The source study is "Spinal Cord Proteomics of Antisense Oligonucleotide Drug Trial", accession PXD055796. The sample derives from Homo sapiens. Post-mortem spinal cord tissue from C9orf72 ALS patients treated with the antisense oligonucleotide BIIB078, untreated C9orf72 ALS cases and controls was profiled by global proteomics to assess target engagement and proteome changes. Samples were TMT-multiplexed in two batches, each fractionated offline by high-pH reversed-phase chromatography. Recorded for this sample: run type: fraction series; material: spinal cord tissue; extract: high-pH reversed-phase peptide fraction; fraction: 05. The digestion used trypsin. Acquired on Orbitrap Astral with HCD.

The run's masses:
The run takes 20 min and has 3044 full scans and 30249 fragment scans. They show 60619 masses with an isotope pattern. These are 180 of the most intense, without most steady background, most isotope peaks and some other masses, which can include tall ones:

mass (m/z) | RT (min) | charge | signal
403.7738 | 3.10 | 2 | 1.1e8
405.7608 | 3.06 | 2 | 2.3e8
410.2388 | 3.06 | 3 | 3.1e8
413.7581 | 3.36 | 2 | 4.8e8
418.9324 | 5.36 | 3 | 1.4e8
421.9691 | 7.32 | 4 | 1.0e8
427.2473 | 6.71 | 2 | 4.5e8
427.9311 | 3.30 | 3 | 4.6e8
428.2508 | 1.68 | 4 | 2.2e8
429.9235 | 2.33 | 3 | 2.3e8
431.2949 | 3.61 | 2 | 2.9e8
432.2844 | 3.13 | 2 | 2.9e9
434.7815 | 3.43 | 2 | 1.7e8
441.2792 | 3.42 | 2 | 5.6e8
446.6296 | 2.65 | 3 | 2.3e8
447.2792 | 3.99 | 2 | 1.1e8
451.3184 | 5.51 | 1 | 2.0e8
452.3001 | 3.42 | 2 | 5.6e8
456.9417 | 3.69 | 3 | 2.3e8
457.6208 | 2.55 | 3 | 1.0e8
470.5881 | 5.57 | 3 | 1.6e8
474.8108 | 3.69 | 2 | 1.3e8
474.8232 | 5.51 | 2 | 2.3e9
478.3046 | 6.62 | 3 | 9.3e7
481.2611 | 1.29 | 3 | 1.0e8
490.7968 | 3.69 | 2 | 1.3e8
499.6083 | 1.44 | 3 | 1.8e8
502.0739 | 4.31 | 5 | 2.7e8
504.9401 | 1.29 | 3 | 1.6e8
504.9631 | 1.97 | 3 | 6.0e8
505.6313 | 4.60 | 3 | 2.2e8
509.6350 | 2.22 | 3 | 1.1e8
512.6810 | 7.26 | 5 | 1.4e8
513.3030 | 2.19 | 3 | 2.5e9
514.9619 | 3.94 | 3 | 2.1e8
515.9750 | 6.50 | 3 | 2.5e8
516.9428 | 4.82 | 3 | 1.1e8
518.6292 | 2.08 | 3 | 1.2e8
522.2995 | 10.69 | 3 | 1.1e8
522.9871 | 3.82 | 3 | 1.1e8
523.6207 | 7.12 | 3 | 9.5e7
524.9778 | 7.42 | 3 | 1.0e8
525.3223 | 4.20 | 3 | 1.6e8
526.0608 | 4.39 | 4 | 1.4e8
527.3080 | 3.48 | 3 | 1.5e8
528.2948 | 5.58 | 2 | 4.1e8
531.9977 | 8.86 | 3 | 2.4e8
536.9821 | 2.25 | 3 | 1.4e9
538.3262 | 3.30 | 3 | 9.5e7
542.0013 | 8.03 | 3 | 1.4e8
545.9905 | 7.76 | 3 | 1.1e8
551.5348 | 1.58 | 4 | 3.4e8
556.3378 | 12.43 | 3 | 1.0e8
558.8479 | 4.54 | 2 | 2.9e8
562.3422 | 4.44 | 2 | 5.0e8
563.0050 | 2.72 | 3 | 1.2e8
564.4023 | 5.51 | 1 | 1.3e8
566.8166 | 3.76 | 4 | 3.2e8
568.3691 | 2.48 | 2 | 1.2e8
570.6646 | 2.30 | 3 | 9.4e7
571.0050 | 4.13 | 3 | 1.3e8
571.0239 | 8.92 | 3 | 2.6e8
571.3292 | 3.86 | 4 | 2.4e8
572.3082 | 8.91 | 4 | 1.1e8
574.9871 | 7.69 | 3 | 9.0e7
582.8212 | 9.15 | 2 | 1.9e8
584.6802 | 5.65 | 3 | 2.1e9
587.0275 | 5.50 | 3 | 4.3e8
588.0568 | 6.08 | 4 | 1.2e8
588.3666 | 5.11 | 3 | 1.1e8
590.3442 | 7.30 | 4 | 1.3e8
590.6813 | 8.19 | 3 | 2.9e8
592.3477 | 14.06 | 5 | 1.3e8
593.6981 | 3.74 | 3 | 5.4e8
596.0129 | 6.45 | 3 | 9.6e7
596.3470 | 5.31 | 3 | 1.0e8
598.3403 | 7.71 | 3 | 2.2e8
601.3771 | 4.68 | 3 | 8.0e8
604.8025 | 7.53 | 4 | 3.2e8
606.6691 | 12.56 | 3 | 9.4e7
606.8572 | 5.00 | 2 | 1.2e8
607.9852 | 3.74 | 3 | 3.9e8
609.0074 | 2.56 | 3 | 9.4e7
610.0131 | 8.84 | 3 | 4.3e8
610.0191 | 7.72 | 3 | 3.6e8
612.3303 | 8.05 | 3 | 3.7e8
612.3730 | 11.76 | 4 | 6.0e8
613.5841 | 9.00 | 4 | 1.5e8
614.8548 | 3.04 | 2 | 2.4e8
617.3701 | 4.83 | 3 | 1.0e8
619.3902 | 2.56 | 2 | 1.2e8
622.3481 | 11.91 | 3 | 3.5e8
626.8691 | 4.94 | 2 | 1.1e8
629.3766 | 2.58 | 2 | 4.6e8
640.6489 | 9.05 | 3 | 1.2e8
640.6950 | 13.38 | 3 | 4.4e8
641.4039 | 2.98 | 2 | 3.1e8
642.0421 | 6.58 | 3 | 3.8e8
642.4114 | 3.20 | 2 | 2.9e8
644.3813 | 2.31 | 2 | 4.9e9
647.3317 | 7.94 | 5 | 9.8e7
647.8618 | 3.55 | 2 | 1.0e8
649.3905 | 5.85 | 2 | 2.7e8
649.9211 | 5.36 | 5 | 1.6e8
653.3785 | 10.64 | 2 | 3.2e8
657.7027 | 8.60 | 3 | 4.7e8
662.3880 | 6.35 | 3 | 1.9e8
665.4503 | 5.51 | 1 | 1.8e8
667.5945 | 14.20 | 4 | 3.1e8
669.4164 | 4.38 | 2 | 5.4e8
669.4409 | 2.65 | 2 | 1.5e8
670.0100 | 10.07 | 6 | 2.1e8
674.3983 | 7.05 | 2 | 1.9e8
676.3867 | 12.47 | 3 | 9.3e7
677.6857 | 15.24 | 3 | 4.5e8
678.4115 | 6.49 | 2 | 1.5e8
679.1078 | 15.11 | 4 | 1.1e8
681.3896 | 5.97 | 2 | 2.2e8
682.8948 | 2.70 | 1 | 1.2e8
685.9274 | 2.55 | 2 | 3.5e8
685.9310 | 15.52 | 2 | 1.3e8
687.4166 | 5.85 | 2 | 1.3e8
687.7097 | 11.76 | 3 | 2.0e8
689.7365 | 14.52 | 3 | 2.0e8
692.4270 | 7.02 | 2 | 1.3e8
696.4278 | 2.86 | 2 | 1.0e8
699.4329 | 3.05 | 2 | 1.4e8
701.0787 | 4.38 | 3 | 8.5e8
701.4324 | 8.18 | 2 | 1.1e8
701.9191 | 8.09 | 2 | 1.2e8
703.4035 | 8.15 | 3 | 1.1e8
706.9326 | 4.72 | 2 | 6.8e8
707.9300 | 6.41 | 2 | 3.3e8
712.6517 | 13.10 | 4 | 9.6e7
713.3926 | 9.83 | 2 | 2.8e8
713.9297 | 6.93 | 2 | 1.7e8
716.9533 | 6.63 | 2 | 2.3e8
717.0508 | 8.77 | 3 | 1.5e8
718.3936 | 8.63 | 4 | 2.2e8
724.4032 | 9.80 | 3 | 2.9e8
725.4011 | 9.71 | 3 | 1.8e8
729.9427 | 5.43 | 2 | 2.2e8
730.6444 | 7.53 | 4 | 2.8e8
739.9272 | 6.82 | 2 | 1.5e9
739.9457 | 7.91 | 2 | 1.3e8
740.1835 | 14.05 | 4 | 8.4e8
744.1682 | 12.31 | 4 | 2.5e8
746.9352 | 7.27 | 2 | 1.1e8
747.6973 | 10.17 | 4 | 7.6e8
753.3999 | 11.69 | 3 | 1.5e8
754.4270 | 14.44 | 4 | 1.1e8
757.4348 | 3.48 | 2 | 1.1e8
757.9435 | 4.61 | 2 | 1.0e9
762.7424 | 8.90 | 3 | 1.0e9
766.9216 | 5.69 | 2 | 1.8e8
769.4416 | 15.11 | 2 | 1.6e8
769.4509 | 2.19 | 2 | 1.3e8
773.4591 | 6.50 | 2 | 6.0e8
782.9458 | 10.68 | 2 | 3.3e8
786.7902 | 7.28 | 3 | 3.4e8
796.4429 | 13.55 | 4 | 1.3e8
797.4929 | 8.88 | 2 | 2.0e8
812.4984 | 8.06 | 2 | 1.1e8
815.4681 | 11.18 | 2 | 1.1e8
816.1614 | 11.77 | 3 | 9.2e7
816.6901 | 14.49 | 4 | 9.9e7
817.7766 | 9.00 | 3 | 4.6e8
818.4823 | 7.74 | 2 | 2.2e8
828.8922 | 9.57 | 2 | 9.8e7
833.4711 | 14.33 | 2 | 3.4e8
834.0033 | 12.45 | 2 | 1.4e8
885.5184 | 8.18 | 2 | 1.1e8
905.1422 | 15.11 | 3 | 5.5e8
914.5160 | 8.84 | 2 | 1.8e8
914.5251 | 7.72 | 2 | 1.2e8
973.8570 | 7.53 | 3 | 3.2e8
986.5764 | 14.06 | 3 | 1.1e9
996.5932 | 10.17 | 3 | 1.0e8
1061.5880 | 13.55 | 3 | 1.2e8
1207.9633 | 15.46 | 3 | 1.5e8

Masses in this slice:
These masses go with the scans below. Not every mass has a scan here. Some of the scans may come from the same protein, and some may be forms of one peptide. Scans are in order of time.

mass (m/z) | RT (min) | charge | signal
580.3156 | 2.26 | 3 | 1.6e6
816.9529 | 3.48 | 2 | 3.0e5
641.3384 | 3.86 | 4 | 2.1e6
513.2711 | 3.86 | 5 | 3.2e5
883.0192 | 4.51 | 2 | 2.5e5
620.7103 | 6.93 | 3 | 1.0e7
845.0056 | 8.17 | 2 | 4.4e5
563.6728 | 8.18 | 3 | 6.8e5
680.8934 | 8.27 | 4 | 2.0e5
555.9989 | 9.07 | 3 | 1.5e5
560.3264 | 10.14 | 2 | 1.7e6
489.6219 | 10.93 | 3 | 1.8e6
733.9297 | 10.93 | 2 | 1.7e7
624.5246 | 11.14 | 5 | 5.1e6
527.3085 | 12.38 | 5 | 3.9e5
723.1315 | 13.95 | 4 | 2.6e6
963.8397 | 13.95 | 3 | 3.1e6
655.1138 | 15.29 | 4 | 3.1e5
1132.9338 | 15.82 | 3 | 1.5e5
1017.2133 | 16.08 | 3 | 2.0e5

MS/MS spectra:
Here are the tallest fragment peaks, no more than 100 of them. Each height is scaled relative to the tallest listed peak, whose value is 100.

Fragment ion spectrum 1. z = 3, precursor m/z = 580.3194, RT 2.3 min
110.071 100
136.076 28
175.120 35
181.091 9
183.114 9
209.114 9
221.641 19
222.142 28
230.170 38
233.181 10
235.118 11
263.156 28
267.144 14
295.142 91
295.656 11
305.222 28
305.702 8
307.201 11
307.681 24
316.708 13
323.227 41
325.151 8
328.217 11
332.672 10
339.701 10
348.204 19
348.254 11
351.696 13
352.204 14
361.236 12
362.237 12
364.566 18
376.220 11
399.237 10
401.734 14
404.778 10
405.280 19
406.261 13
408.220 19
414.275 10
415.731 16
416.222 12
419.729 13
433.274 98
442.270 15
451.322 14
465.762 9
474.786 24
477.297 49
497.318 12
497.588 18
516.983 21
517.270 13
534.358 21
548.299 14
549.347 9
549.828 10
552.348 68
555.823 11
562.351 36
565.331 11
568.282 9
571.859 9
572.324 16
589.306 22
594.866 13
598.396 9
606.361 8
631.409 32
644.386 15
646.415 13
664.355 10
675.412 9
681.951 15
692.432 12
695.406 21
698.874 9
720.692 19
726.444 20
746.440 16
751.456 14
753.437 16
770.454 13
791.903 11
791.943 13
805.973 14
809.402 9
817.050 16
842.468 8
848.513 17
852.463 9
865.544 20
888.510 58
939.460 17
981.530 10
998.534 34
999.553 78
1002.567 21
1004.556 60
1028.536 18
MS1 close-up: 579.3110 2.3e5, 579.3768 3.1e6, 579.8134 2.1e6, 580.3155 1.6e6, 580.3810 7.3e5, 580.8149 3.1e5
Ions assigned:
110.07,imm(H)
631.41,y3-CH4SO
589.31,b2
695.41,y3
534.36,y2-CH4SO
348.20,y3 2+
221.64,b1 2+
415.73,b4 2+
442.27,b1
451.32,y1
351.70,b3 2+
414.28,a1
Sequence: [TMTpro]-HM[Oxidation]LQVDPM[Oxidation]K[TMTpro]
Certainty: 0.90

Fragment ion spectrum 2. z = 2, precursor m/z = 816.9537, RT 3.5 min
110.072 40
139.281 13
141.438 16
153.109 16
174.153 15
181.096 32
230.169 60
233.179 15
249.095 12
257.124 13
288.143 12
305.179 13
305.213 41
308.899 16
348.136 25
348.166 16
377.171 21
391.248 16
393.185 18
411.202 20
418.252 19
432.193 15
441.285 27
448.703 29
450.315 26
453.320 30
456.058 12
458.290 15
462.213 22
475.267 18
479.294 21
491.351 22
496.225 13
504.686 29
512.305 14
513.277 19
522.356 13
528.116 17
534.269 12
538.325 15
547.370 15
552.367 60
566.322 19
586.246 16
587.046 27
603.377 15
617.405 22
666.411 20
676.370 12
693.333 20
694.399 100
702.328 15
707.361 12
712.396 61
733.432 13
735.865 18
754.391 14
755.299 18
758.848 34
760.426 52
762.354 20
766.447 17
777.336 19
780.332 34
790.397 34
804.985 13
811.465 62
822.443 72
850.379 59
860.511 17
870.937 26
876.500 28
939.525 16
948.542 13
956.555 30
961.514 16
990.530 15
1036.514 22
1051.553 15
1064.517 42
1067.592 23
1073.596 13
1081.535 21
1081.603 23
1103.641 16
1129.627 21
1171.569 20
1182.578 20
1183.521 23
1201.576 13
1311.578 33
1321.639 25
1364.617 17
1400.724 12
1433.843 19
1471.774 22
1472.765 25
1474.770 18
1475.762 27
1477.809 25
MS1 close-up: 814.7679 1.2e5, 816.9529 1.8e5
Ions assigned:
822.44,b4
811.47,y4
712.40,y3
552.37,y2
1064.52,b6-NH3
305.21,tag ion
1067.59,y6
1081.54,b6
1182.58,b7
566.32,b2
939.53,y5
538.33,a2
676.37,b3-H2O
Sequence: [TMTpro]-NFQQVC[Carbamidomethyl]TK[TMTpro]
Certainty: 0.99

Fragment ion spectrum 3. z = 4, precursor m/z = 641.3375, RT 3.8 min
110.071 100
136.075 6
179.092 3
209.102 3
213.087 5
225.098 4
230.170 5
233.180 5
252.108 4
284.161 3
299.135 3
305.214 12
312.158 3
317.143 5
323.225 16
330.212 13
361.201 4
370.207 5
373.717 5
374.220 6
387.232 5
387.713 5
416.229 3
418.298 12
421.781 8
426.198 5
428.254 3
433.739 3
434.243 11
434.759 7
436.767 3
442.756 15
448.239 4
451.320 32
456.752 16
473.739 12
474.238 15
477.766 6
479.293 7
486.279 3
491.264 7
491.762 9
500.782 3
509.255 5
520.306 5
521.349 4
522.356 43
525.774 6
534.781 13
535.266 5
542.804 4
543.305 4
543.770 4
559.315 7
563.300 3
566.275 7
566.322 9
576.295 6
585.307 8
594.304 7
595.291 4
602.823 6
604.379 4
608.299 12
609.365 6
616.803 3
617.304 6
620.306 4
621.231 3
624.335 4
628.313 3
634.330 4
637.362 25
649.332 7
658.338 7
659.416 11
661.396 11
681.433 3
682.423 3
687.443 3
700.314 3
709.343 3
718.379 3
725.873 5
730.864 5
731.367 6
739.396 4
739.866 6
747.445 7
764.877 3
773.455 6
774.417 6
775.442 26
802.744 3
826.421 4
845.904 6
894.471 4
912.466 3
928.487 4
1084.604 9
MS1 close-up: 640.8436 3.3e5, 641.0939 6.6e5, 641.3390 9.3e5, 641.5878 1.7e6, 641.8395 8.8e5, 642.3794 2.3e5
Ions assigned:
110.07,imm(H)
522.36,y2
451.32,y1
775.44,b4
456.75,b5 2+
534.78,b7-H2O 2+
330.21,y3 2+
418.30,b1
305.21,tag ion
661.40,b3
659.42,y3
1084.60,y7
491.76,b6-NH3 2+
585.31,b8-H2O 2+
649.33,b9-H2O 2+
658.34,b9 2+
594.30,b8 2+
491.26,b6-H2O 2+
747.45,a4
136.08,imm(Y)
739.87,b10 2+
845.90,b12 2+
731.37,b10-NH3 2+
773.46,y4
213.09,int. PD
730.86,b10-H2O 2+
535.27,b7-NH3 2+
387.23,y4 2+
426.20,int. PDVN
317.14,int. STQ
543.31,y7 2+ M+1
604.38,b2
252.11,int. NH
542.80,y7 2+
624.34,y8 2+
448.24,b5-NH3 2+
225.10,int. HS
436.77,y5 2+
428.25,y5-NH3 2+
299.14,int. STQ-H2O
209.10,int. HA
Sequence: [TMTpro]-IWGNHSSTQYPDVNHAK[TMTpro]
Certainty: 0.99

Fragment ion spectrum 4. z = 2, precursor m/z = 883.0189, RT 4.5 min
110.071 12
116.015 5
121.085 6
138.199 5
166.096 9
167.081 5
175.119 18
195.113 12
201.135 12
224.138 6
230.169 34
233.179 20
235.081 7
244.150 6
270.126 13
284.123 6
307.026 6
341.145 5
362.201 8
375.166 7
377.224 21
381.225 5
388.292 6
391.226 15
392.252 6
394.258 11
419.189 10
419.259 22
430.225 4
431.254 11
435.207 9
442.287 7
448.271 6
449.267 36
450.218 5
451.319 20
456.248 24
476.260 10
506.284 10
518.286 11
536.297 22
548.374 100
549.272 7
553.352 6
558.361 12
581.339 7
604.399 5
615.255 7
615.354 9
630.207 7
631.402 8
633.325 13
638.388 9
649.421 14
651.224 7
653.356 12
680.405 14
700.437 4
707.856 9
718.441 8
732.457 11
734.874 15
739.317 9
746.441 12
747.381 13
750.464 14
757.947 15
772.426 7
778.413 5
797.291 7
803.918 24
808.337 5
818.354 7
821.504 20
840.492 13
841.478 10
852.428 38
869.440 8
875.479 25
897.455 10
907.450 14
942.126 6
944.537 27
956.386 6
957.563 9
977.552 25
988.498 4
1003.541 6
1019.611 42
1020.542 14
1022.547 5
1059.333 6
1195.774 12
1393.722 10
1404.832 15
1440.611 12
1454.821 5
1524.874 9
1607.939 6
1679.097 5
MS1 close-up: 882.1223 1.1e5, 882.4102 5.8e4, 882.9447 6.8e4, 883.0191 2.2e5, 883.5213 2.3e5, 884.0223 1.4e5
Ions assigned:
548.37,y2
1019.61,y7
449.27,b2
944.54,b7
536.30,b3
451.32,y1
821.50,y5
649.42,y3
750.46,y4
746.44,b5
518.29,b3-H2O
732.46,y4-H2O
431.25,b2-H2O
718.44,a5
631.40,y3-H2O
Sequence: [TMTpro]-GSSPLPTATTPK[TMTpro]
Certainty: 0.99

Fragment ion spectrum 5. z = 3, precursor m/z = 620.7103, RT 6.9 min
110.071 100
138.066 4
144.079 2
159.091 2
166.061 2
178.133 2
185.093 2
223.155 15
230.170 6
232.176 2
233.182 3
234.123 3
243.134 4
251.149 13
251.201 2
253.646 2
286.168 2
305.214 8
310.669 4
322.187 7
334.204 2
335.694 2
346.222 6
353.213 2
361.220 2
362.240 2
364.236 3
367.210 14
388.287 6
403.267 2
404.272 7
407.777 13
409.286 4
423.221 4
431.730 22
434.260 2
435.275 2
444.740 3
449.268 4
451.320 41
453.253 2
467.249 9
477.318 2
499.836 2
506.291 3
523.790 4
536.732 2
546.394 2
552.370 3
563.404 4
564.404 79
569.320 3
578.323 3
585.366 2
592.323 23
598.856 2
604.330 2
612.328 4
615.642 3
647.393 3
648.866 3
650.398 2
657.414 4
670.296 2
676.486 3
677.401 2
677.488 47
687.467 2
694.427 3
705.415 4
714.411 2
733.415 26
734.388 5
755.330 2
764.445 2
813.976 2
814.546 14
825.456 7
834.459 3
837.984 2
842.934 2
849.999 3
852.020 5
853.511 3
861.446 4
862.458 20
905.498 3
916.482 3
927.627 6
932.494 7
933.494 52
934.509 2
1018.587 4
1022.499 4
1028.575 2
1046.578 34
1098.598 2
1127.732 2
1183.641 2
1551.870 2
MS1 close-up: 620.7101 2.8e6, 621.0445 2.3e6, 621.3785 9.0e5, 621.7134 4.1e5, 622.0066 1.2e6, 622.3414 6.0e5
Ions assigned:
110.07,imm(H)
564.40,y2
933.49,b7
677.49,y3
451.32,y1
1046.58,b8
733.42,b5
592.32,b9 2+
862.46,b6
223.16,int. IH-CO
814.55,y4
407.78,y4 2+
251.15,int. IH
305.21,tag ion
322.19,int. AIH
927.63,y5
243.13,int. LE
1018.59,a8
449.27,b2
705.42,b11 2+
364.24,int. IHI
834.46,a6
506.29,b3
648.87,b10 2+
905.50,a7
1183.64,b9
1028.58,b8-H2O
362.24,b1
499.84,y6 2+
546.39,y2-H2O
477.32,int. IHII
Sequence: [TMTpro]-GSGNLEAIHIIK[TMTpro]
Certainty: 0.99

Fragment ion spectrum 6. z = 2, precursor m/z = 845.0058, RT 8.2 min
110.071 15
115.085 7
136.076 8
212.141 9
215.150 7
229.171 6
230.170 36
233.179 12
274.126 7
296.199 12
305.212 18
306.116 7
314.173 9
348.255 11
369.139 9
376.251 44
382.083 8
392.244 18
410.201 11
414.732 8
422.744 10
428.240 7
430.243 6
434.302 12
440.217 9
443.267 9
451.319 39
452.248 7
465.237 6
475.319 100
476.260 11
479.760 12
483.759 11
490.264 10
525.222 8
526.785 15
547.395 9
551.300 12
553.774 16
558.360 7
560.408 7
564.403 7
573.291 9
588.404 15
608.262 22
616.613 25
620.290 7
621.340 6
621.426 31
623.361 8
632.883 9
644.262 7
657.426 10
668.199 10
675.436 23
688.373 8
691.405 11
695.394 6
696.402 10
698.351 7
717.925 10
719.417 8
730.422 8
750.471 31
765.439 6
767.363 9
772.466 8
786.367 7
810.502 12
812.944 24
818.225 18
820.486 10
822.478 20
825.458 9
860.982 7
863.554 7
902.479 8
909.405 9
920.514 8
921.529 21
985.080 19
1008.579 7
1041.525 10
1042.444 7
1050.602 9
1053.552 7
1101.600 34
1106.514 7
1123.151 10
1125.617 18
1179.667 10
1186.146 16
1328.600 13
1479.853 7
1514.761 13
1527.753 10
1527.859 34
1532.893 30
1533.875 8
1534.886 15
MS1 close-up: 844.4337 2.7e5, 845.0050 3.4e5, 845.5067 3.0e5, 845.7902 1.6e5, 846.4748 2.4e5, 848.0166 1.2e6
Ions assigned:
475.32,b2
376.25,b1
451.32,y1
1101.60,y7
750.47,y4
621.43,y3
675.44,b4
921.53,b6-H2O
305.21,tag ion
1125.62,b8
588.40,b3
348.26,a1
820.49,b5-H2O
657.43,b4-H2O
136.08,imm(Y)
564.40,y2
560.41,a3
465.24,int. ISYT
Sequence: [TMTpro]-AVISYTEGLK[TMTpro]
Certainty: 0.99

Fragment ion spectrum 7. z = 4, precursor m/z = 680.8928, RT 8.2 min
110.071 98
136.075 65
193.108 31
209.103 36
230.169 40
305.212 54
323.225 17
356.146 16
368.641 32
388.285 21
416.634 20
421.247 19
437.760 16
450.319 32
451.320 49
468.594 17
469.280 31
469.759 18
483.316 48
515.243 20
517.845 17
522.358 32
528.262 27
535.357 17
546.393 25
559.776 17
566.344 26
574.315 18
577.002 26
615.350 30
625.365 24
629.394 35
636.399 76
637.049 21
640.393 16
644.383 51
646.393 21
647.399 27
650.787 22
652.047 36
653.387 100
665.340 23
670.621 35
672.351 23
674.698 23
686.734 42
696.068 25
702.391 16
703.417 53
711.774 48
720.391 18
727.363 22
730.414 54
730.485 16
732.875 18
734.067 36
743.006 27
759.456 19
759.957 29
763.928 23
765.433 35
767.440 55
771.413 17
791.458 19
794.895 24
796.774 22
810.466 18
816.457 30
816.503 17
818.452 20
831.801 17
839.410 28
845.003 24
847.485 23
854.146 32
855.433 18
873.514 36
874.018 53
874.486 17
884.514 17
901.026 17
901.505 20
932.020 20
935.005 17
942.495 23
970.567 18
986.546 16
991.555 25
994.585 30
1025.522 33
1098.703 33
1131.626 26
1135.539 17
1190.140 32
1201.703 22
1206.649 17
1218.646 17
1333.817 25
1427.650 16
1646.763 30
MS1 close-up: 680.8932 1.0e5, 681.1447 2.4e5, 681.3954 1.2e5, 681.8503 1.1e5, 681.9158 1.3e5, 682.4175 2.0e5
Ions assigned:
653.39,b6 2+
110.07,imm(H)
636.40,y3
767.44,y4
305.21,tag ion
874.02,b10 2+ M+1
644.38,b6-H2O 2+
451.32,y1
483.32,b3 2+
873.51,b10 2+
652.05,b12 3+
765.43,y11 2+
522.36,y2
759.96,b8 2+ M+1
759.46,b8 2+
Sequence: [TMTpro]-DLK[TMTpro]PENVLLDAHMNAK[TMTpro]
Certainty: 0.99

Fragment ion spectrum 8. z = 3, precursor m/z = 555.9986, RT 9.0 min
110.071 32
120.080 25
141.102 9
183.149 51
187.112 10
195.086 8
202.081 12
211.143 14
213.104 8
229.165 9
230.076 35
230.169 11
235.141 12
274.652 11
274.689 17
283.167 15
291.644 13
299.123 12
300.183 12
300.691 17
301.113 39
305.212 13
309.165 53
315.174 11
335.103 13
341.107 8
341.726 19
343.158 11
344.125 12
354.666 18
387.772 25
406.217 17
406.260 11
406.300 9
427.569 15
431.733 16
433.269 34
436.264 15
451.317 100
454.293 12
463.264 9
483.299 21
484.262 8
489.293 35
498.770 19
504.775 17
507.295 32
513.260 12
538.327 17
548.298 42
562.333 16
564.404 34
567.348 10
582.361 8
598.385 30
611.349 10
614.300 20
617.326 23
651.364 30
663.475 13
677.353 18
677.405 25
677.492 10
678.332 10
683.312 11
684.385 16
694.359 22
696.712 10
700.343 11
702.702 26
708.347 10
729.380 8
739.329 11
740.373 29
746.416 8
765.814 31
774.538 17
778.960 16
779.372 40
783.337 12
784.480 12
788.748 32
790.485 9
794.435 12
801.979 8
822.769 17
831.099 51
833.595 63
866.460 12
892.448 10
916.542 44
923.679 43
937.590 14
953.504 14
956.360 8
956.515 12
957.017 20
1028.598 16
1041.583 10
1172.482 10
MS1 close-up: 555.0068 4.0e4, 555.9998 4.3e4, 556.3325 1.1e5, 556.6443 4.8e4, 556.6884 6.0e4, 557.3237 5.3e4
Ions assigned:
451.32,y1
548.30,b2
779.37,b4
433.27,b1
564.40,y2
387.77,y4 2+
774.54,y4
305.21,tag ion
892.45,b5
677.49,y3
Sequence: [TMTpro]-QDC[Carbamidomethyl]ALPLLK[TMTpro]
Certainty: 0.99

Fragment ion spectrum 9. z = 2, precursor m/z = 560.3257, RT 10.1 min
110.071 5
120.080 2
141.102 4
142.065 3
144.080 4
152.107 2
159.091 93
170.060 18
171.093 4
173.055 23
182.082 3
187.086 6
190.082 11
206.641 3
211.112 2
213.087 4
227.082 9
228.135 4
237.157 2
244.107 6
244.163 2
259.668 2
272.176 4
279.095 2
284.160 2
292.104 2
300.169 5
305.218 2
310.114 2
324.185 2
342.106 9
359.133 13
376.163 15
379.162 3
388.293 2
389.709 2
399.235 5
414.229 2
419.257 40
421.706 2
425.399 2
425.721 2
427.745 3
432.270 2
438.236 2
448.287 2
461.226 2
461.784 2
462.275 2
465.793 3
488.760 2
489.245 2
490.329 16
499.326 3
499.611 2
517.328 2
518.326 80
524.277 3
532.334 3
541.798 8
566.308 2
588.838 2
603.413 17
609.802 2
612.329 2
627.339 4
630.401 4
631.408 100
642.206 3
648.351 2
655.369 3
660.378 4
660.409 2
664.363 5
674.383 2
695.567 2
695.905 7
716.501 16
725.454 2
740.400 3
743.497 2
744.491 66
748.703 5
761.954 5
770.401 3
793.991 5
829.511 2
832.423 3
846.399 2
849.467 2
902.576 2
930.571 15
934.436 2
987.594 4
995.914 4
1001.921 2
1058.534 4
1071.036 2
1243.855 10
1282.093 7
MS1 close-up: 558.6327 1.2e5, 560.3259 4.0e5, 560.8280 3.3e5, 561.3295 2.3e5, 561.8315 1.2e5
Ions assigned:
631.41,b3
159.09,imm(W)
518.33,b2
744.49,b4
419.26,b1
173.06,y2-NH3
603.41,a3
490.33,a2
716.50,a4
376.16,y3
930.57,b5
359.13,y3-NH3
190.08,y2
244.11,int. WG
300.17,int. IW
987.59,b6
272.18,int. IW-CO
902.58,a5
489.25,y4
Sequence: [TMTpro]-NVIIWGN
Certainty: 0.95

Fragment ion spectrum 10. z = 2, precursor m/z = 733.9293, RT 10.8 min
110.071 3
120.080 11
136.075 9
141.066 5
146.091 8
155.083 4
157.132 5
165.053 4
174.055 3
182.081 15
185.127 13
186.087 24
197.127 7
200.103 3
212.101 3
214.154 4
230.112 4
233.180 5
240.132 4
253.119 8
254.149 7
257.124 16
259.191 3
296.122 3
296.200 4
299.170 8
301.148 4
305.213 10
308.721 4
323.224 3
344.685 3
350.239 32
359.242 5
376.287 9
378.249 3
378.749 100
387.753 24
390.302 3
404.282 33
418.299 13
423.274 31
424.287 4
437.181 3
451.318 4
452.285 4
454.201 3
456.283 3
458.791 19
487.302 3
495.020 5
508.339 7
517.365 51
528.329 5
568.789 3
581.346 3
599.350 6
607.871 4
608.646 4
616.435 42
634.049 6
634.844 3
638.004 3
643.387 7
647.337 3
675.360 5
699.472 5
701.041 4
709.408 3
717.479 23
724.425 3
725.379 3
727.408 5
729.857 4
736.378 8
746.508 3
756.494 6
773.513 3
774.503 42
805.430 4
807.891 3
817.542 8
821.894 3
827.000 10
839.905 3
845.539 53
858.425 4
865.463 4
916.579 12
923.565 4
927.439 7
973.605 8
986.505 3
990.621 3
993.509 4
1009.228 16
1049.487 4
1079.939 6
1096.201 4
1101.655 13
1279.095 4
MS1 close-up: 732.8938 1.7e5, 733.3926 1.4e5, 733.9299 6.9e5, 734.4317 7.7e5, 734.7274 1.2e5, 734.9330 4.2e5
Ions assigned:
845.54,b6
517.37,b2
774.50,b5
616.44,b3
404.28,b1
717.48,b4
257.12,int. AGQ
182.08,y1
1101.66,b9
916.58,b7
305.21,tag ion
136.08,imm(Y)
376.29,a1
817.54,a6
253.12,y2
973.61,b8
299.17,int. GQI
756.49,b5-H2O
699.47,b4-H2O
301.15,int. TGAA
230.11,int. TGA
200.10,int. GAA
212.10,int. TGA-H2O
746.51,a5
Sequence: [TMTpro]-VLVTGAAGQIAY
Certainty: 0.99

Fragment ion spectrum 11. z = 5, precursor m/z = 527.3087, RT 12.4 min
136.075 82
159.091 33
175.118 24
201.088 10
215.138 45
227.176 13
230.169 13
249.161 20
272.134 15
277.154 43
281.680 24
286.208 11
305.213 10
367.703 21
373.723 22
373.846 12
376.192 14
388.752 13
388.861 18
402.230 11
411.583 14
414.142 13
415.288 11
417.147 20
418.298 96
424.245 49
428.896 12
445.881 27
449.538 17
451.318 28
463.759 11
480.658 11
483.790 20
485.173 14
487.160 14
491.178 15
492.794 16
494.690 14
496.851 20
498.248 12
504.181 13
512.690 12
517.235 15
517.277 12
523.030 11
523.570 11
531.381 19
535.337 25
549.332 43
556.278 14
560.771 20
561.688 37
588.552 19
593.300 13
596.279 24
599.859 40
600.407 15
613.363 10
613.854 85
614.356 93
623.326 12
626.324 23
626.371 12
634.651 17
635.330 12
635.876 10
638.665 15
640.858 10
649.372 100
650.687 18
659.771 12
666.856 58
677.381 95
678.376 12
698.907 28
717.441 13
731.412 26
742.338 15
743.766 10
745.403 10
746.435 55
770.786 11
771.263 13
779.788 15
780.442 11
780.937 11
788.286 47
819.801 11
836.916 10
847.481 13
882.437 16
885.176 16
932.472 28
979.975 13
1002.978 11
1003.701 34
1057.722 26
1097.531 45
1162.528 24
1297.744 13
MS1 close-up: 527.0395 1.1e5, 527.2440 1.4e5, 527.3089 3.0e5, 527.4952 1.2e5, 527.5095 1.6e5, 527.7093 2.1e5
Ions assigned:
649.37,y3
614.36,b8 2+ M+1
613.85,b8 2+
136.08,imm(Y)
746.44,y4
424.25,y5 2+
549.33,b7 2+
451.32,y1
698.91,b10 2+
281.68,y2-H2O 2+
373.72,y4 2+
483.79,b6-H2O 2+
492.79,b6 2+
847.48,y5
1297.74,b9
780.44,b11 2+
640.86,b9-NH3 2+
305.21,tag ion
Sequence: [TMTpro]-REPLPSLEAVYLITPS[Dehydrated]EK[TMTpro]
Certainty: 0.50
Next best: [TMTpro]-REPLPSLEAVYLITPSE[Dehydrated]K[TMTpro] (confidence 0.35); anything else (confidence 0.15)

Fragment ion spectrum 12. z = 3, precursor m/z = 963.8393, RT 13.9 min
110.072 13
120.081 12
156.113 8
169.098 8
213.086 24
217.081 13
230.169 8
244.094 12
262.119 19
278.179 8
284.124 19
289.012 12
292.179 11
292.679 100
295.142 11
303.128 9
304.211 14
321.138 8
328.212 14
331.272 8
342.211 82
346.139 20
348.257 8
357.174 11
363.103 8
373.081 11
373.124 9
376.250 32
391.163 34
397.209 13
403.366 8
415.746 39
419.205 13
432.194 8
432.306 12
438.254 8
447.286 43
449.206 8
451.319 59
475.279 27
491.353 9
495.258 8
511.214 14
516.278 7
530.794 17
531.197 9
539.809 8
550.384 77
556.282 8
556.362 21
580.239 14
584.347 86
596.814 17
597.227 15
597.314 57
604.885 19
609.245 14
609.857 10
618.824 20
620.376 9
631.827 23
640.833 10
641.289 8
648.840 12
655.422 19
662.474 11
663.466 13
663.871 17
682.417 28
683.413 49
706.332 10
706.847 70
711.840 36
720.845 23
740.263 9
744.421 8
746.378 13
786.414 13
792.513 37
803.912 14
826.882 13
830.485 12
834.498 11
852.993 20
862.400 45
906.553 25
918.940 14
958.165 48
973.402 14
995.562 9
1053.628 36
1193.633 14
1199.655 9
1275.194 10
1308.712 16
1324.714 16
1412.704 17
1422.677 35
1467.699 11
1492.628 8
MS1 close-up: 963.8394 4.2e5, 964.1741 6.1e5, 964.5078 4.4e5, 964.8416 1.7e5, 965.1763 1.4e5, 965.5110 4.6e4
Ions assigned:
292.68,b3 2+
584.35,b3
342.21,b4 2+
550.38,y2
451.32,y1
597.31,b8 2+
683.41,b4
958.17,precursor-NH3 3+
862.40,b13 2+
447.29,b2
415.75,b5 2+
792.51,y4
1053.63,y6
711.84,b10-H2O 2+
1422.68,b10-H2O
391.16,int. FNE
376.25,b1
906.55,y5
213.09,int. PD
631.83,b9-H2O 2+
720.85,b10 2+
556.36,a3
655.42,a4
284.12,int. PDA
262.12,int. FN
530.79,b7-H2O 2+
511.21,int. FFTD
918.94,b14 2+
1193.63,b8
397.21,int. PDAL
110.07,imm(H)
826.88,b12 2+
663.47,y3
217.08,int. TD
830.49,b5
244.09,int. NE
120.08,imm(F)
295.14,int. FF
357.17,int. NEL
640.83,b9 2+
539.81,b7 2+
348.26,a1
495.26,int. VFFT
Sequence: [TMTpro]-AAHVFFTDSC[Carbamidomethyl]PDALFNELVK[TMTpro]
Certainty: 0.99

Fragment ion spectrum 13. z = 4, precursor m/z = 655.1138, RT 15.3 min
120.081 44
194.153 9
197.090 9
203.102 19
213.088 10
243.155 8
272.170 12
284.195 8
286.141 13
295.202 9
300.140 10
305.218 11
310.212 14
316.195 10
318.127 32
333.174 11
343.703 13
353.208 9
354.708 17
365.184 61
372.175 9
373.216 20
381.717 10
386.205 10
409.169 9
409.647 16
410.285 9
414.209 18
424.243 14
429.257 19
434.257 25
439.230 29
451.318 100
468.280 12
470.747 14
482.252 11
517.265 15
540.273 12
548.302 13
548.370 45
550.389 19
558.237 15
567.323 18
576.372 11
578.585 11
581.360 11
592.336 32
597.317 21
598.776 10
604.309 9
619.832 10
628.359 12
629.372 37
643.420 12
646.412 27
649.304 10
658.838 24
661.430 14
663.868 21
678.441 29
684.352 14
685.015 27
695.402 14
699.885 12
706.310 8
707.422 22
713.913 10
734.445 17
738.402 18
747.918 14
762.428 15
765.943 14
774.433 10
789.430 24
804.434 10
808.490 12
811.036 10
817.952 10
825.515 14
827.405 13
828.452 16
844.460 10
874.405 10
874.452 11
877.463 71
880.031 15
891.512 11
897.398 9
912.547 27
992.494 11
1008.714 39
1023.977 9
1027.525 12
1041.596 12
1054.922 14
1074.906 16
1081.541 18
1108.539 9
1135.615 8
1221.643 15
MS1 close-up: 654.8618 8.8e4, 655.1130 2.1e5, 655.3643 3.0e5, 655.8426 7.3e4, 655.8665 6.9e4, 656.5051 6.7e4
Ions assigned:
451.32,y1
877.46,b6
120.08,imm(F)
592.34,b3
318.13,int. TES
678.44,y3
912.55,y5
434.26,b1
550.39,y2
762.43,b5
661.43,y3-NH3
825.52,y4
286.14,int. IGD
1041.60,y6
808.49,y4-NH3
628.36,y8 2+
284.20,int. ILG
Sequence: [TMTpro]-EGTIGDMAILGITESFQVK[TMTpro]
Certainty: 0.99

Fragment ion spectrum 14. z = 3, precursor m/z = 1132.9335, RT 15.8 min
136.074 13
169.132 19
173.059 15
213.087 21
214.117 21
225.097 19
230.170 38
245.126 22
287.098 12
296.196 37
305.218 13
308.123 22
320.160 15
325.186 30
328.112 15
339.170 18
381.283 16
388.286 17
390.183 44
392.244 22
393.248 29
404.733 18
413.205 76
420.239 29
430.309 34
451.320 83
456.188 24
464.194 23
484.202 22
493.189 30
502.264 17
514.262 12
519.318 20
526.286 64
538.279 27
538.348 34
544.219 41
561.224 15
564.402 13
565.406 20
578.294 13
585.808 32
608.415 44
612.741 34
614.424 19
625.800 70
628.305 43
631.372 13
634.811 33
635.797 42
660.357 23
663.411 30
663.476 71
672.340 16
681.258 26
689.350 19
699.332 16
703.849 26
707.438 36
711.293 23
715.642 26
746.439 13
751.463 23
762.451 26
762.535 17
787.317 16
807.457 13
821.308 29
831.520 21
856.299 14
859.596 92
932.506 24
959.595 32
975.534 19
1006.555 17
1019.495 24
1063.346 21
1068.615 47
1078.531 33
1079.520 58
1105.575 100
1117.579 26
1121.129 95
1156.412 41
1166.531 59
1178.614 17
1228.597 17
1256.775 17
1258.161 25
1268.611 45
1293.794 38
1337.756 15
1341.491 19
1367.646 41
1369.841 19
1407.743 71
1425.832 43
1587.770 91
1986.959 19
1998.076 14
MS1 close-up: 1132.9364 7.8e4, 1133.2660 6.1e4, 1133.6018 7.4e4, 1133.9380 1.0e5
Ions assigned:
859.60,y5
1587.77,b13
451.32,y1
663.48,y3
1268.61,b10
538.35,y7-H2O 2+
1117.58,b9-CH4SO
392.24,b1
1369.84,y9
1256.78,y8
762.54,y4
578.29,b3-H2O
564.40,y2
136.07,imm(Y)
631.37,b4-CH4SO
Sequence: [TMTpro]-SM[Oxidation]GVISDGNSYGVPDDLLYSFPVVIK[TMTpro]
Certainty: 0.90

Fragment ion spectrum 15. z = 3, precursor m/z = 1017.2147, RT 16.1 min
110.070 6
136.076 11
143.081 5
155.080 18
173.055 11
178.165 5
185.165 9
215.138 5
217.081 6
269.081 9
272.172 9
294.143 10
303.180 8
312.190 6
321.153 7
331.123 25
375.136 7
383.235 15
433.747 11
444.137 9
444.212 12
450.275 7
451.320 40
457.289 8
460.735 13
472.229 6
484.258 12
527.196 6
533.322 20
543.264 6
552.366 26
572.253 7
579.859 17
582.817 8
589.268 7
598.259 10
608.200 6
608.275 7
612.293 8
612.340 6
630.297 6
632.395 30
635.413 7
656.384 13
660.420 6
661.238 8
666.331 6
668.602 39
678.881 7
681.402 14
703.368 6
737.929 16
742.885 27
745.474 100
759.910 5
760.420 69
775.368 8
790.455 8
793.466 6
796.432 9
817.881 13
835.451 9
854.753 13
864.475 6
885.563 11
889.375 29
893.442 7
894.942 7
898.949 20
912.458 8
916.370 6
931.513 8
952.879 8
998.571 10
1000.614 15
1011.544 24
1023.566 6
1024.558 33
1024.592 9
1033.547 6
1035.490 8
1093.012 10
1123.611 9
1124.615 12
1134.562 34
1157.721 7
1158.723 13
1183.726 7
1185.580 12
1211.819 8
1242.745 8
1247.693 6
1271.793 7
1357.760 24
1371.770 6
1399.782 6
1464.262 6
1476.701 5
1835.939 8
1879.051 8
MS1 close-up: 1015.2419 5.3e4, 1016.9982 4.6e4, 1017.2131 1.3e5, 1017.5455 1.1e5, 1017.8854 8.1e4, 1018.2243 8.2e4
Ions assigned:
745.47,b4
451.32,y1
1024.56,y6
632.40,b3
552.37,y2
331.12,int. TDN
1011.54,precursor-NH3 3+
533.32,b2
681.40,y3
1124.62,y7 M+1
136.08,imm(Y)
796.43,y4
1123.61,y7
612.29,int. PALTDN
1242.75,b9
893.44,y5-H2O
1399.78,y9
Sequence: [TMTpro]-VEVLPALTDNYMYLVIDDETK[TMTpro]
Certainty: 0.99

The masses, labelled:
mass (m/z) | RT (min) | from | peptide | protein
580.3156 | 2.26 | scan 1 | [TMTpro]-HM[Oxidation]LQVDPM[Oxidation]K[TMTpro] | PRKAA1
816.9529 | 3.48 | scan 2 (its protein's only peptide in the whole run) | [TMTpro]-NFQQVC[Carbamidomethyl]TK[TMTpro] | MOB3C (rests on one peptide)
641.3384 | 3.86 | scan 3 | [TMTpro]-IWGNHSSTQYPDVNHAK[TMTpro] | MDH1
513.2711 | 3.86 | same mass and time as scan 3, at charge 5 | [TMTpro]-IWGNHSSTQYPDVNHAK[TMTpro] | MDH1
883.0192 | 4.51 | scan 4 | [TMTpro]-GSSPLPTATTPK[TMTpro] | MSTO1
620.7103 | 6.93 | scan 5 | [TMTpro]-GSGNLEAIHIIK[TMTpro] | CCT2
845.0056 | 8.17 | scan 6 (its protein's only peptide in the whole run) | [TMTpro]-AVISYTEGLK[TMTpro] | TTC4 (rests on one peptide)
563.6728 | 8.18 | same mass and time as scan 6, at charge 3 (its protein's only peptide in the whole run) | [TMTpro]-AVISYTEGLK[TMTpro] | TTC4 (rests on one peptide)
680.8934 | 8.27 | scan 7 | [TMTpro]-DLK[TMTpro]PENVLLDAHMNAK[TMTpro] | PRKAA1 (or a close relative)
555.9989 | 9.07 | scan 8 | [TMTpro]-QDC[Carbamidomethyl]ALPLLK[TMTpro] | MDH1
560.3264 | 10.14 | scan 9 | [TMTpro]-NVIIWGN | MDH1 (or a close relative)
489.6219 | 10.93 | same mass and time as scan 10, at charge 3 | [TMTpro]-VLVTGAAGQIAY | MDH1
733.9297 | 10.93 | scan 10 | [TMTpro]-VLVTGAAGQIAY | MDH1
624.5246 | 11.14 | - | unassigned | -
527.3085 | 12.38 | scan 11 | [TMTpro]-REPLPSLEAVYLITPS[Dehydrated]EK[TMTpro] (site uncertain) | STXBP1
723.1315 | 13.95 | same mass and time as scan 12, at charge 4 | [TMTpro]-AAHVFFTDSC[Carbamidomethyl]PDALFNELVK[TMTpro] | STXBP1
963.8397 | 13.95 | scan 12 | [TMTpro]-AAHVFFTDSC[Carbamidomethyl]PDALFNELVK[TMTpro] | STXBP1
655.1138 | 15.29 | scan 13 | [TMTpro]-EGTIGDMAILGITESFQVK[TMTpro] | CCT2
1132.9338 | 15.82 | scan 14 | [TMTpro]-SM[Oxidation]GVISDGNSYGVPDDLLYSFPVVIK[TMTpro] | MDH1
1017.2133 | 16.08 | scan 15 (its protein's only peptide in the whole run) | [TMTpro]-VEVLPALTDNYMYLVIDDETK[TMTpro] | HAGH (rests on one peptide)

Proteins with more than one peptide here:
- Scans 1 and 7: 2 peptides of 5'-AMP-activated protein kinase catalytic subunit alpha-1 (PRKAA1, Q13131). These scans cover residues 150-165 and 258-266 of its 559 residues. 1 of the peptides could also come from a close relative.
- Scans 3, 8, 9, 10 and 14: 5 peptides of Malate dehydrogenase, cytoplasmic (MDH1, P40925). These scans cover residues 7-18, 58-66, 180-199 and 268-293 of its 334 residues. 1 of the peptides could also come from a close relative.
- Scans 5 and 13: 2 peptides of T-complex protein 1 subunit beta (CCT2, P78371). These scans cover residues 192-203 and 482-500 of its 535 residues.
- Scans 11 and 12: 2 peptides of Syntaxin-binding protein 1 (STXBP1, P61764). These scans cover residues 65-82 and 101-120 of its 594 residues.